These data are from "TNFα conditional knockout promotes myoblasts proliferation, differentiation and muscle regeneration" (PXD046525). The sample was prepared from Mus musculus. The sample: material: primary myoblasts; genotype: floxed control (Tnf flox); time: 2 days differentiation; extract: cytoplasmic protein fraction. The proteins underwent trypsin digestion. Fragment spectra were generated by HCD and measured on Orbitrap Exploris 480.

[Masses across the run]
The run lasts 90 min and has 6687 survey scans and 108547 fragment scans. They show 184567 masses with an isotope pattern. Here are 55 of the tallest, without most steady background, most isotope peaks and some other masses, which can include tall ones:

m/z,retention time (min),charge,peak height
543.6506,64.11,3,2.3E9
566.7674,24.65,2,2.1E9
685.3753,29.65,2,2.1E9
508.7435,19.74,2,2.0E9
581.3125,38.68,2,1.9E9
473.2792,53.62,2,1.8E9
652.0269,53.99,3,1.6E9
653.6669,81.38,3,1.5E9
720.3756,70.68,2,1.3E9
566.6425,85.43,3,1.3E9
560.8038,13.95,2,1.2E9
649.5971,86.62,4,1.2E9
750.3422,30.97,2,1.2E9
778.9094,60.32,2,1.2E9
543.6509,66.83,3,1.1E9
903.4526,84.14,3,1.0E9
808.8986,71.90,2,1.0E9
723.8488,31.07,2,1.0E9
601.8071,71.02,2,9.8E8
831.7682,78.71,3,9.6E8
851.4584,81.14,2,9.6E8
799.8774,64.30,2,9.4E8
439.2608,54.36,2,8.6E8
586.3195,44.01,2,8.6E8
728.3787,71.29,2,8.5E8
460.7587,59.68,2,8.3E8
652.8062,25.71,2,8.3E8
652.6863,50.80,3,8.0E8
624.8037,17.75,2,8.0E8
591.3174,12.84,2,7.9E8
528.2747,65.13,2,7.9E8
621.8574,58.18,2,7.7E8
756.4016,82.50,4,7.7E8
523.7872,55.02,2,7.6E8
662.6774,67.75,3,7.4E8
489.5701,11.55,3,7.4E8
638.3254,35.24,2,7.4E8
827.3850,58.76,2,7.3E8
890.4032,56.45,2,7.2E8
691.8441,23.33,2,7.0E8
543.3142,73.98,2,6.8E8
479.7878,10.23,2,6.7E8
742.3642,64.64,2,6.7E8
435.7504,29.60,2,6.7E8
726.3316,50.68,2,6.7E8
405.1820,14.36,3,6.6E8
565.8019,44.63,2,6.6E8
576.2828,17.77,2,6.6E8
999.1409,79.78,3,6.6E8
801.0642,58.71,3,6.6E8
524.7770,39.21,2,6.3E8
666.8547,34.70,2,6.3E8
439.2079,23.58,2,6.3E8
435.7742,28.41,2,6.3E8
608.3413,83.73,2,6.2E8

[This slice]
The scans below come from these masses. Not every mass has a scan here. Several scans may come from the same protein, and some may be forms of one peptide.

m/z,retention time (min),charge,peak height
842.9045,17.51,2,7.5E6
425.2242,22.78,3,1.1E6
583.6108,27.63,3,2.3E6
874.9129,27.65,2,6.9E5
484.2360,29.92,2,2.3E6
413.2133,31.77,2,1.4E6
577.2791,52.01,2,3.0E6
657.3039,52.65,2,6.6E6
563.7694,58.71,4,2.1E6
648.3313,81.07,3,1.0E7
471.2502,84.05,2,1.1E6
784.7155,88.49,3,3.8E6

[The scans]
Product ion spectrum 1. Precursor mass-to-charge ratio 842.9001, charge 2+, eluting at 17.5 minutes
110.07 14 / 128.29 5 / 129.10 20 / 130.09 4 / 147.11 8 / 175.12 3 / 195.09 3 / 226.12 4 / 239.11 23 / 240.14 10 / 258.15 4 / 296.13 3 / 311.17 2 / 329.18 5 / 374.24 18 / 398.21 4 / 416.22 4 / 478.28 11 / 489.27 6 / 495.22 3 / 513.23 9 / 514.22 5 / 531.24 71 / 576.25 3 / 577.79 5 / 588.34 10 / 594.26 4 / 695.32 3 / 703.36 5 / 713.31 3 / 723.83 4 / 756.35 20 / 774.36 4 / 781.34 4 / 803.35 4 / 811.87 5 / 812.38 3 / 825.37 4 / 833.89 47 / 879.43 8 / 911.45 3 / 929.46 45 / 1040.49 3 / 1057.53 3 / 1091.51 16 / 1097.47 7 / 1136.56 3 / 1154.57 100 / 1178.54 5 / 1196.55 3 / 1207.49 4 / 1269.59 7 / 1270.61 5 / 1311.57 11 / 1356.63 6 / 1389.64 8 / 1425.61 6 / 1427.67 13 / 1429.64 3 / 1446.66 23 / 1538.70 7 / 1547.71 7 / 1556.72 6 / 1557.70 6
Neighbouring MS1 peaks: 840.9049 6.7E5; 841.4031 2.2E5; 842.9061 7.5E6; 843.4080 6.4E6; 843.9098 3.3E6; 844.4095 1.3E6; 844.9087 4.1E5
Match: KEASDPQPEDVDGGLK, probable, 90%
Fragment annotation:
* 147.11 = y1
* 374.24 = y4
* 489.27 = y5
* 588.34 = y6
* 703.36 = y7
* 929.46 = y9
* 1057.53 = y10
* 1154.57 = y11
* 577.79 = y11++
* 1269.59 = y12
* 1356.63 = y13
* 1427.67 = y14
* 1556.72 = y15
* 258.15 = b2
* 329.18 = b3
* 416.22 = b4
* 531.24 = b5
* 756.35 = b7
* 1097.47 = b10
* 1196.55 = b11
* 1311.57 = b12
* 1425.61 = b14
* 713.31 = b14++
* 1538.70 = b15
* 129.10 = y1-H2O
* 130.09 = y1-NH3
* 911.45 = y9-H2O
* 1040.49 = y10-NH3
* 1136.56 = y11-H2O
* 240.14 = b2-H2O
* 311.17 = b3-H2O
* 398.21 = b4-H2O
* 513.23 = b5-H2O
* 514.22 = b5-NH3
* 1178.54 = b11-H2O
* 226.12 = int PQ
Probable second peptide in the scan: HTGPNSPDTANDGFVR, 2+, precursor 842.89. Ions: y1 175.12, b2 239.11, b3 296.13, y4 478.28, b6 594.26, y8 879.43, y10 1091.51, b12 1207.49, y13 1389.64, y14 1446.66, y15 1547.71

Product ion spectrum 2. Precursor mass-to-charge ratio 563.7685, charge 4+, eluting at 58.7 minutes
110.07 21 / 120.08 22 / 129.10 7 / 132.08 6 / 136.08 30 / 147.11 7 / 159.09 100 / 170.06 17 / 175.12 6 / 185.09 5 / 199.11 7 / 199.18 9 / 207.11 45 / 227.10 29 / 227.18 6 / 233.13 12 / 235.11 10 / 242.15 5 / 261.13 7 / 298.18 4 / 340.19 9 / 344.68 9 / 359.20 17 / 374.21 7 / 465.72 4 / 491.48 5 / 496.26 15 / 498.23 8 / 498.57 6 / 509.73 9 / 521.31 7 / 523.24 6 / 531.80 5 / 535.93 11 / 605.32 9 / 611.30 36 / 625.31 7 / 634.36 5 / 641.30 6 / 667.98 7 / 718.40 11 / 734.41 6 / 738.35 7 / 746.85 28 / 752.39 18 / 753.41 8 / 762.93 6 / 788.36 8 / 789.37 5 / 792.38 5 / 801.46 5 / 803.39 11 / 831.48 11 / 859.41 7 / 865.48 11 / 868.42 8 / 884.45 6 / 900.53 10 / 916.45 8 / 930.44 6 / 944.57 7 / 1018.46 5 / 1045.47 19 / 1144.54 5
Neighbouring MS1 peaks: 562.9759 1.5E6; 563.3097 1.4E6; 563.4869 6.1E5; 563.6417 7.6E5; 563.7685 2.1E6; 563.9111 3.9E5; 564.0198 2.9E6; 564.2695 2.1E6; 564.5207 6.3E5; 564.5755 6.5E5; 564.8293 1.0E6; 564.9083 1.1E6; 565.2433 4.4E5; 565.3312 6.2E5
Match: SFWPELPNHVDAAYEHPSR, confident, 99%
Fragment annotation:
* 175.12 = y1
* 359.20 = y3
* 496.26 = y4
* 625.31 = y5
* 859.41 = y7
* 930.44 = y8
* 465.72 = y8++
* 1045.47 = y9
* 523.24 = y9++
* 1144.54 = y10
* 641.30 = y11++
* 746.85 = y13++
* 803.39 = y14++
* 535.93 = y14+++
* 916.45 = y16++
* 611.30 = y16+++
* 235.11 = b2
* 207.11 = a2
* 185.09 = int PS
* 199.11 = int PE-CO
* 227.10 = int PE
* 340.19 = int PEL
* 110.07 = imm(H)
* 120.08 = imm(F)
* 136.08 = imm(Y)
* 159.09 = imm(W)

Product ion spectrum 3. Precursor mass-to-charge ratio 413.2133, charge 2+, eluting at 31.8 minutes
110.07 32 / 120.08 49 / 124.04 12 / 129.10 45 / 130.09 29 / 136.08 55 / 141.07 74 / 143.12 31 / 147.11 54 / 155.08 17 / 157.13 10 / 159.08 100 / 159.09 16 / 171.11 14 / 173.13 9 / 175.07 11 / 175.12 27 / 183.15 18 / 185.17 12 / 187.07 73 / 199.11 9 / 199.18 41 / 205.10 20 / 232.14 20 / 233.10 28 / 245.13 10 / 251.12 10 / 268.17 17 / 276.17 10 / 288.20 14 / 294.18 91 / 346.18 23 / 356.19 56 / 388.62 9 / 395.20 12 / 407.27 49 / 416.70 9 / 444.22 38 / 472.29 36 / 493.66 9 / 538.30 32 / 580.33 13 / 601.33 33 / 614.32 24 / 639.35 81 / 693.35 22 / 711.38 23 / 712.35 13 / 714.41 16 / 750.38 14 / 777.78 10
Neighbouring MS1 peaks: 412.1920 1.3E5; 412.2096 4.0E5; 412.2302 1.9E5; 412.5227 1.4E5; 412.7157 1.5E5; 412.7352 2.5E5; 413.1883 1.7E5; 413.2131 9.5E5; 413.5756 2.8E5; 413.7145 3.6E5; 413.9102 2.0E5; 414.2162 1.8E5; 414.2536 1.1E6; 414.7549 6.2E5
Match: GETMIFK, confident, 98%
Fragment annotation:
* 147.11 = y1
* 294.18 = y2
* 407.27 = y3
* 538.30 = y4
* 639.35 = y5
* 187.07 = b2
* 129.10 = y1-H2O
* 130.09 = y1-NH3
* 276.17 = y2-H2O
* 750.38 = y6-H2O
* 159.08 = a2
* 346.18 = int TMI
* 120.08 = imm(F)

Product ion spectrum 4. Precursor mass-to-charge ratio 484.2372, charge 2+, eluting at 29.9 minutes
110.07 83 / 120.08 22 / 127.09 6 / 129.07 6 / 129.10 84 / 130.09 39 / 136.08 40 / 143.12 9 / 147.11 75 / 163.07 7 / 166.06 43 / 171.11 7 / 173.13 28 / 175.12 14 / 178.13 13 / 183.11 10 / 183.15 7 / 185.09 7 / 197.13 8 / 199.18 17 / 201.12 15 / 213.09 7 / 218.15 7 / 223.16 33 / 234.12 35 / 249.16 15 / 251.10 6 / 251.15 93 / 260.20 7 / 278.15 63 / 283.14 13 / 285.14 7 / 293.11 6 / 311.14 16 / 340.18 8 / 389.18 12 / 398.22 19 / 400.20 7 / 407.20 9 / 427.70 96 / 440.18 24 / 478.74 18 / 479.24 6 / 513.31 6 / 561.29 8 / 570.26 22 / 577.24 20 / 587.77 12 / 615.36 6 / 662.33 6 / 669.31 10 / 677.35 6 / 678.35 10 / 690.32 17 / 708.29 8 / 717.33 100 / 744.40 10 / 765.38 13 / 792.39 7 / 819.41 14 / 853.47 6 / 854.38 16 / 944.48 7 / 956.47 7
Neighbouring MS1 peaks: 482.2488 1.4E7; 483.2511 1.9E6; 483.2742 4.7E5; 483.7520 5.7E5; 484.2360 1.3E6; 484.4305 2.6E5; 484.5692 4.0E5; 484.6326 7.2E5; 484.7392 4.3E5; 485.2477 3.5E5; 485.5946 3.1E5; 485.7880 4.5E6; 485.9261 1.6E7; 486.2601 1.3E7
Match: LHFYEMK, probable, 90%
Fragment annotation:
* 147.11 = y1
* 278.15 = y2
* 407.20 = y3
* 570.26 = y4
* 717.33 = y5
* 427.70 = y6++
* 251.15 = b2
* 398.22 = b3
* 561.29 = b4
* 690.32 = b5
* 129.10 = y1-H2O
* 130.09 = y1-NH3
* 389.18 = y3-H2O
* 223.16 = a2
* 662.33 = a5
* 283.14 = int FY-CO
* 285.14 = int HF
* 293.11 = int YE
* 311.14 = int FY
* 440.18 = int FYE
* 110.07 = imm(H)
* 120.08 = imm(F)
* 136.08 = imm(Y)

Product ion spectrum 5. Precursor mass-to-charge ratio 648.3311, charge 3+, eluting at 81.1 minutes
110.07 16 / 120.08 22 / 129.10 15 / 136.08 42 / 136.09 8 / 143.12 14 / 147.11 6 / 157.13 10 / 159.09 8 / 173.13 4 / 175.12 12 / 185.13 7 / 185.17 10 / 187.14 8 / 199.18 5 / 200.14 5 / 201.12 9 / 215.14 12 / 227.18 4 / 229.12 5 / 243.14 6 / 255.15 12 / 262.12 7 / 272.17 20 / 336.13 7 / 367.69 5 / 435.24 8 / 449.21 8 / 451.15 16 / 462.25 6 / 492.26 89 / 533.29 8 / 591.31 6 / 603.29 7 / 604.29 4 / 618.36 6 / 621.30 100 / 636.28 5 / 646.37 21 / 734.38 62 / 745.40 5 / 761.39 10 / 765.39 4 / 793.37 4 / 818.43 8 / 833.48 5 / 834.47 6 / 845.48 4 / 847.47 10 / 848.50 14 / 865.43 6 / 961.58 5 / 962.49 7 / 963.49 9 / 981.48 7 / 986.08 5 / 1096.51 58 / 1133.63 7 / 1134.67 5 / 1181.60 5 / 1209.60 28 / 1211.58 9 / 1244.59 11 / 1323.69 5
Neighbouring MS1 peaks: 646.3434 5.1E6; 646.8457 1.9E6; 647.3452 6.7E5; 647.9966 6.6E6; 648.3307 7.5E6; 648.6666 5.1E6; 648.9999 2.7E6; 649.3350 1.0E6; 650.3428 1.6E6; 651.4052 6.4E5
Match: KFWALN[Deamidated]GYDILEGYPR, confident, 99%
Fragment annotation:
* 175.12 = y1
* 272.17 = y2
* 435.24 = y3
* 492.26 = y4
* 621.30 = y5
* 734.38 = y6
* 367.69 = y6++
* 847.47 = y7
* 962.49 = y8
* 462.25 = b3
* 533.29 = b4
* 646.37 = b5
* 761.39 = b6
* 818.43 = b7
* 981.48 = b8
* 1096.51 = b9
* 1209.60 = b10
* 255.15 = y2-NH3
* 603.29 = y5-H2O
* 963.49 = b8-H2O
* 1181.60 = a10
* 157.13 = int AL-CO
* 185.13 = int AL
* 199.18 = int IL-CO
* 201.12 = int LN[Deamidated]-CO
* 215.14 = int LE-CO
* 227.18 = int IL
* 229.12 = int LN[Deamidated]
* 243.14 = int LE
* 451.15 = int N[Deamidated]GYD
* 120.08 = imm(F)
* 136.08 = imm(Y)
* 159.09 = imm(W)

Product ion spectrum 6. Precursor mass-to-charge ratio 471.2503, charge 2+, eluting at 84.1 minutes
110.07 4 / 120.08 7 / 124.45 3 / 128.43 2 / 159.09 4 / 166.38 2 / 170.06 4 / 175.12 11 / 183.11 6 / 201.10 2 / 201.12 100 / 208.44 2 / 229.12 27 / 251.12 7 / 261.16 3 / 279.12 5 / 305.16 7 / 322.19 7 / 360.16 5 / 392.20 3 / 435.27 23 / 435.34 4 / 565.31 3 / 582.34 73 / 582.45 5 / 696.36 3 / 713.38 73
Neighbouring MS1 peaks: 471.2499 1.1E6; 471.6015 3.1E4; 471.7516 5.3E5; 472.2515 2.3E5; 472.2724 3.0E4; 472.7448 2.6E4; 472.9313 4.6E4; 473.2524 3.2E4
Match: DLMFIFR, confident, 98%
Fragment annotation:
* 175.12 = y1
* 322.19 = y2
* 435.27 = y3
* 582.34 = y4
* 713.38 = y5
* 229.12 = b2
* 360.16 = b3
* 305.16 = y2-NH3
* 565.31 = y4-NH3
* 201.12 = a2
* 251.12 = int MF-CO
* 261.16 = int FI
* 279.12 = int MF
* 392.20 = int LMF
* 120.08 = imm(F)

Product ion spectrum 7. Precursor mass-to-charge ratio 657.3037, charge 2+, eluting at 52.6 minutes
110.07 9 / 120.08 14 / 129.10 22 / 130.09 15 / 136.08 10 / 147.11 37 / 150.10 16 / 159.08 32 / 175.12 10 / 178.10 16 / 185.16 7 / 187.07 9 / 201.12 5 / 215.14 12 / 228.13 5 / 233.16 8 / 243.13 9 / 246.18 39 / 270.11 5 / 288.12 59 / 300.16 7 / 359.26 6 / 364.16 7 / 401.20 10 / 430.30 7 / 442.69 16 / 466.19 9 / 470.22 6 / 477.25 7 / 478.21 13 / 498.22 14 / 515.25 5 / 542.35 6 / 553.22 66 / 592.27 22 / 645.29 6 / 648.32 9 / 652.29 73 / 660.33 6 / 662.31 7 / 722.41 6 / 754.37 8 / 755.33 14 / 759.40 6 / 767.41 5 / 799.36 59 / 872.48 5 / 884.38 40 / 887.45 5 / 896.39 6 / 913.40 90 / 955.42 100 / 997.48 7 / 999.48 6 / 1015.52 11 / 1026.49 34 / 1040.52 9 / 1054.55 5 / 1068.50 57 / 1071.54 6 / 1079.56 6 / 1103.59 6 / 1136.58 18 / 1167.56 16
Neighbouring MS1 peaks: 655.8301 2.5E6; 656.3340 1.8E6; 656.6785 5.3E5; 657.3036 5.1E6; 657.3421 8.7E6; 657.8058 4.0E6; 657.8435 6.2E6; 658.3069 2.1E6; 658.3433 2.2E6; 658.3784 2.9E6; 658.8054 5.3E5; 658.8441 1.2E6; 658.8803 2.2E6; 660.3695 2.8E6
Match: TGELNFVSC[Carbamidomethyl]MR, confident, 99%
Fragment annotation:
* 175.12 = y1
* 466.19 = y3
* 553.22 = y4
* 652.29 = y5
* 799.36 = y6
* 913.40 = y7
* 1026.49 = y8
* 159.08 = b2
* 288.12 = b3
* 401.20 = b4
* 515.25 = b5
* 662.31 = b6
* 270.11 = b3-H2O
* 498.22 = b5-NH3
* 645.29 = b6-NH3
* 187.07 = int GE
* 215.14 = int EL-CO
* 228.13 = int LN
* 243.13 = int EL
* 300.16 = int GEL
* 120.08 = imm(F)

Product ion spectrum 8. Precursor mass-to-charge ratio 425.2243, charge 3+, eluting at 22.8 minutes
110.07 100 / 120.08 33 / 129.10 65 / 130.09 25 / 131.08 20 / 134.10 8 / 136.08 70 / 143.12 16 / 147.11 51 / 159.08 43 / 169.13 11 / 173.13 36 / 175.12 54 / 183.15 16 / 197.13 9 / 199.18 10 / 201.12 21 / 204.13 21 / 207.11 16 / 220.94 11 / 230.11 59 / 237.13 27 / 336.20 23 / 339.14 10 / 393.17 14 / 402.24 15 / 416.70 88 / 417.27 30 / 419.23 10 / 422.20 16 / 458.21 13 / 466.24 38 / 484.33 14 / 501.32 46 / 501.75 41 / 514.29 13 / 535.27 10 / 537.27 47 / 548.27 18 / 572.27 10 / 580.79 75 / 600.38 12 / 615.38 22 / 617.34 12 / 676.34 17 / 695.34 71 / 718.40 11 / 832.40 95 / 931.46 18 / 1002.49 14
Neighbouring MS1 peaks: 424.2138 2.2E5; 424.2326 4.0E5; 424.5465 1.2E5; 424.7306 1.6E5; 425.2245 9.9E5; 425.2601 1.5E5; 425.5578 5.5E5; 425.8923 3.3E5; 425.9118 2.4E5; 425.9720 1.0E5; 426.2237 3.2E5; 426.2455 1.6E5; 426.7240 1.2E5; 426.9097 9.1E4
Match: LSAAVHFENTGK, confident, 99%
Fragment annotation:
* 147.11 = y1
* 204.13 = y2
* 419.23 = y4
* 548.27 = y5
* 695.34 = y6
* 832.40 = y7
* 416.70 = y7++
* 931.46 = y8
* 466.24 = y8++
* 1002.49 = y9
* 501.75 = y9++
* 537.27 = y10++
* 580.79 = y11++
* 201.12 = b2
* 129.10 = y1-H2O
* 130.09 = y1-NH3
* 572.27 = y11-NH3++
* 173.13 = a2
* 131.08 = int SA-CO
* 159.08 = int SA
* 230.11 = int SAA
* 237.13 = int VH
* 110.07 = imm(H)
* 120.08 = imm(F)

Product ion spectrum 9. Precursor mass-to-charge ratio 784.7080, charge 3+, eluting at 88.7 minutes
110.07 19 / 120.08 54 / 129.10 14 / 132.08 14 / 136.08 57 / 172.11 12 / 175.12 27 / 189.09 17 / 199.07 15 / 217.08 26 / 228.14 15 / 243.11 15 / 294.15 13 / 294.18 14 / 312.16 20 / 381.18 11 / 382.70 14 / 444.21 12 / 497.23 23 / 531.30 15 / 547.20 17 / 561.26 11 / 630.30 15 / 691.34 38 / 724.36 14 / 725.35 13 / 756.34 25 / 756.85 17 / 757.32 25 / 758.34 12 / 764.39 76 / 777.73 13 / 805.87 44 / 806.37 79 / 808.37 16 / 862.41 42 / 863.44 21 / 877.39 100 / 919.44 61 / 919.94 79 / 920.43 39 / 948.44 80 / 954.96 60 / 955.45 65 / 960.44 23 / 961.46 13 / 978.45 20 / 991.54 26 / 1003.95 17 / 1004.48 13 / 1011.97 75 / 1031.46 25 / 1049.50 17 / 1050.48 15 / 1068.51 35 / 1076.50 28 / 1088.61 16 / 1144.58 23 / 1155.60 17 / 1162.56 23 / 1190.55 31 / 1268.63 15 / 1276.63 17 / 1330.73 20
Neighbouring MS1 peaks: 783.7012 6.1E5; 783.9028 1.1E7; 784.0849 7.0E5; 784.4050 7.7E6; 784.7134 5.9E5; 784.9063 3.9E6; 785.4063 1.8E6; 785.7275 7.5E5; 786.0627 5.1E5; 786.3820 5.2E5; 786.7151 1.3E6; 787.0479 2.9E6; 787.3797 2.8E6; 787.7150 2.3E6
Match: ESLNANIVDAINQAADC[Carbamidomethyl]WGIR plus a sodium ion in place of a proton (+21.982 Da), site not determined, probable, 90%
Fragment annotation:
* 175.12 = y1
* 531.30 = y4
* 691.34 = y5
* 806.37 = y6
* 877.39 = y7
* 948.44 = y8
* 1076.50 = y9
* 1190.55 = y10
* 756.34 = y13++
* 805.87 = y14++
* 862.41 = y15++
* 919.44 = y16++
* 954.96 = y17++
* 1011.97 = y18++
* 1068.51 = y19++
* 217.08 = b2
* 444.21 = b4
* 978.45 = b9
* 1049.50 = b10
* 1162.56 = b11
* 1276.63 = b12
* 199.07 = b2-H2O
* 312.16 = b3-H2O
* 497.23 = b5-H2O
* 724.36 = b7-H2O
* 725.35 = b7-NH3
* 960.44 = b9-H2O
* 1031.46 = b10-H2O
* 1144.58 = b11-H2O
* 189.09 = a2
* 228.14 = int LN
* 243.11 = int NQ
* 919.94 = y16++ 13C

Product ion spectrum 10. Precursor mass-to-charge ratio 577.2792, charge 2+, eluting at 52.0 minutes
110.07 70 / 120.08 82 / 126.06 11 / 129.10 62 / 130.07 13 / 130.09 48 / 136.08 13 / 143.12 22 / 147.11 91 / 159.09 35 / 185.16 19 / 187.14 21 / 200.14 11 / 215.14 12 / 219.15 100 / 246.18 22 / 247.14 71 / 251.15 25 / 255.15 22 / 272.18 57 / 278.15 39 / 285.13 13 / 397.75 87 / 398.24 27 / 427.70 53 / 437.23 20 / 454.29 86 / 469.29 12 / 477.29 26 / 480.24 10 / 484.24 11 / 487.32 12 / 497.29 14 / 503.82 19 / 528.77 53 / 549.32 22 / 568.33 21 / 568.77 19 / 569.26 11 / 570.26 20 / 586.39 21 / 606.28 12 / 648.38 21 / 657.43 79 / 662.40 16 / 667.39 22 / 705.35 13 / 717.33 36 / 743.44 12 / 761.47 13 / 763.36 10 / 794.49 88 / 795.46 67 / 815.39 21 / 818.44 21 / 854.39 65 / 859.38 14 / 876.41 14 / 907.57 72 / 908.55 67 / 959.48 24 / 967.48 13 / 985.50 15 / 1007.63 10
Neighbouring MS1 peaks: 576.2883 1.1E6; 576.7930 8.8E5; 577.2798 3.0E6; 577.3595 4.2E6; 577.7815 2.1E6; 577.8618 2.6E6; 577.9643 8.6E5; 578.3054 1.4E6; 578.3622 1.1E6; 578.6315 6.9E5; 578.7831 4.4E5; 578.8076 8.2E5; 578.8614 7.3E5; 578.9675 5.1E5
Relative to scan 4, this peptide measures about 186.08 Da heavier. Shared peaks include scan 4's y1, y2, y4, y5 and y6++. Shifted by that mass: scan 4's b2 to 437.23 (b3 here), b5 to 876.41 (b6 here).
Match: WLHFYEMK, confident, 99%
Fragment annotation:
* 147.11 = y1
* 278.15 = y2
* 570.26 = y4
* 717.33 = y5
* 854.39 = y6
* 427.70 = y6++
* 484.24 = y7++
* 437.23 = b3
* 876.41 = b6
* 129.10 = y1-H2O
* 130.09 = y1-NH3
* 272.18 = a2
* 568.77 = precursor-NH3++
* 110.07 = imm(H)
* 120.08 = imm(F)
* 136.08 = imm(Y)
* 159.09 = imm(W)
Probable second peptide in the scan: FVLHAVQLVK, 2+, precursor 577.36. Ions: y2 246.18, b2 247.14, y4 487.32, b4 497.29, b5 568.33, y5 586.39, y6 657.43, b6 667.39, y7 794.49, y8 907.57

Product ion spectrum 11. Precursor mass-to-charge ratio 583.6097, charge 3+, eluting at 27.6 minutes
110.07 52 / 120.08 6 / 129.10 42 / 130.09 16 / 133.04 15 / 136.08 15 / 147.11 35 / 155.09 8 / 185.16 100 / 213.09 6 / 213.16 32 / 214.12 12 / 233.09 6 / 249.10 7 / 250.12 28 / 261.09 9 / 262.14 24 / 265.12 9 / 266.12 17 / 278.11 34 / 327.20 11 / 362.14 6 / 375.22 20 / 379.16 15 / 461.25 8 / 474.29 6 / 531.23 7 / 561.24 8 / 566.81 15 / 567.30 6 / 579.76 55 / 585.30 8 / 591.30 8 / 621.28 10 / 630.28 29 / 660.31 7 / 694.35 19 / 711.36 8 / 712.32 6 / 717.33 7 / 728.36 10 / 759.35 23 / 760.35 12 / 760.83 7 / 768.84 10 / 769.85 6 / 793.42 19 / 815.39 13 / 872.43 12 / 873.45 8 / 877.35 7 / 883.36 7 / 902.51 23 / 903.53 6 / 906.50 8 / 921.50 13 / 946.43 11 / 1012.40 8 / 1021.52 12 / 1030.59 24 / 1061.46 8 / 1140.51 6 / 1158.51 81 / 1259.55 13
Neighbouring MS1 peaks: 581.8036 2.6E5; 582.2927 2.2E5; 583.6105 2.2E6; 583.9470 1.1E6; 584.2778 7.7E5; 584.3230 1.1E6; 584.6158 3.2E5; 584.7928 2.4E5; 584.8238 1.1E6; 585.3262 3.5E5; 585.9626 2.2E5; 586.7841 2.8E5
Match: IVNYTPDMSHSEVEK, confident, 99%
Fragment annotation:
* 147.11 = y1
* 375.22 = y3
* 591.30 = y5
* 728.36 = y6
* 815.39 = y7
* 946.43 = y8
* 1061.46 = y9
* 531.23 = y9++
* 1259.55 = y11
* 630.28 = y11++
* 768.84 = y13++
* 213.16 = b2
* 327.20 = b3
* 1158.51 = b10
* 579.76 = b10++
* 129.10 = y1-H2O
* 130.09 = y1-NH3
* 621.28 = y11-H2O++
* 1140.51 = b10-H2O
* 185.16 = a2
* 213.09 = int PD
* 214.12 = int VN
* 250.12 = int NY-CO
* 265.12 = int YT
* 278.11 = int NY
* 379.16 = int NYT
* 110.07 = imm(H)
* 136.08 = imm(Y)
Probable second peptide in the scan: HQESVLVLDK, 2+, precursor 584.32. Ions: y2 262.14, b2 266.12, y4 474.29, b6 694.35, b7 793.42, y8 902.51, b8 906.50, b9 1021.52

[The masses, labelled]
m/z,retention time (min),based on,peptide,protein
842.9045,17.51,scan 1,KEASDPQPEDVDGGLK,Capza1
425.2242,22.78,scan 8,LSAAVHFENTGK,Mmp13
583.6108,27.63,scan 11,IVNYTPDMSHSEVEK,Mmp13
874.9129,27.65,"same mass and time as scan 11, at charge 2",IVNYTPDMSHSEVEK,Mmp13
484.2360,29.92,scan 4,LHFYEMK,Ester hydrolase C11orf54 homolog (Q91V76)
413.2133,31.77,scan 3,GETMIFK,Mmp13
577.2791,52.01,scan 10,WLHFYEMK,Ester hydrolase C11orf54 homolog (Q91V76)
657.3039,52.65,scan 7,TGELNFVSC[Carbamidomethyl]MR,Ester hydrolase C11orf54 homolog (Q91V76)
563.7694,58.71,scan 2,SFWPELPNHVDAAYEHPSR,Mmp13
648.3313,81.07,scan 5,KFWALN[Deamidated]GYDILEGYPR,Mmp13
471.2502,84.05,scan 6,DLMFIFR,Mmp13 (or a close relative)
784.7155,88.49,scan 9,"ESLNANIVDAINQAADC[Carbamidomethyl]WGIR plus a sodium ion in place of a proton (+21.982 Da), site not determined",Stoml2

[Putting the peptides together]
- Scans 2, 3, 5, 6, 8 and 11: 6 peptides of Collagenase 3 (Mmp13, P33435). These scans cover residues 123-137, 299-305, 326-351, 354-369 and 383-394 of its 472 residues. 1 of the peptides could also come from a close relative.
- Scans 4, 7 and 10: 3 peptides of Ester hydrolase C11orf54 homolog (Q91V76). These scans cover residues 179-189 and 237-244 of its 315 residues.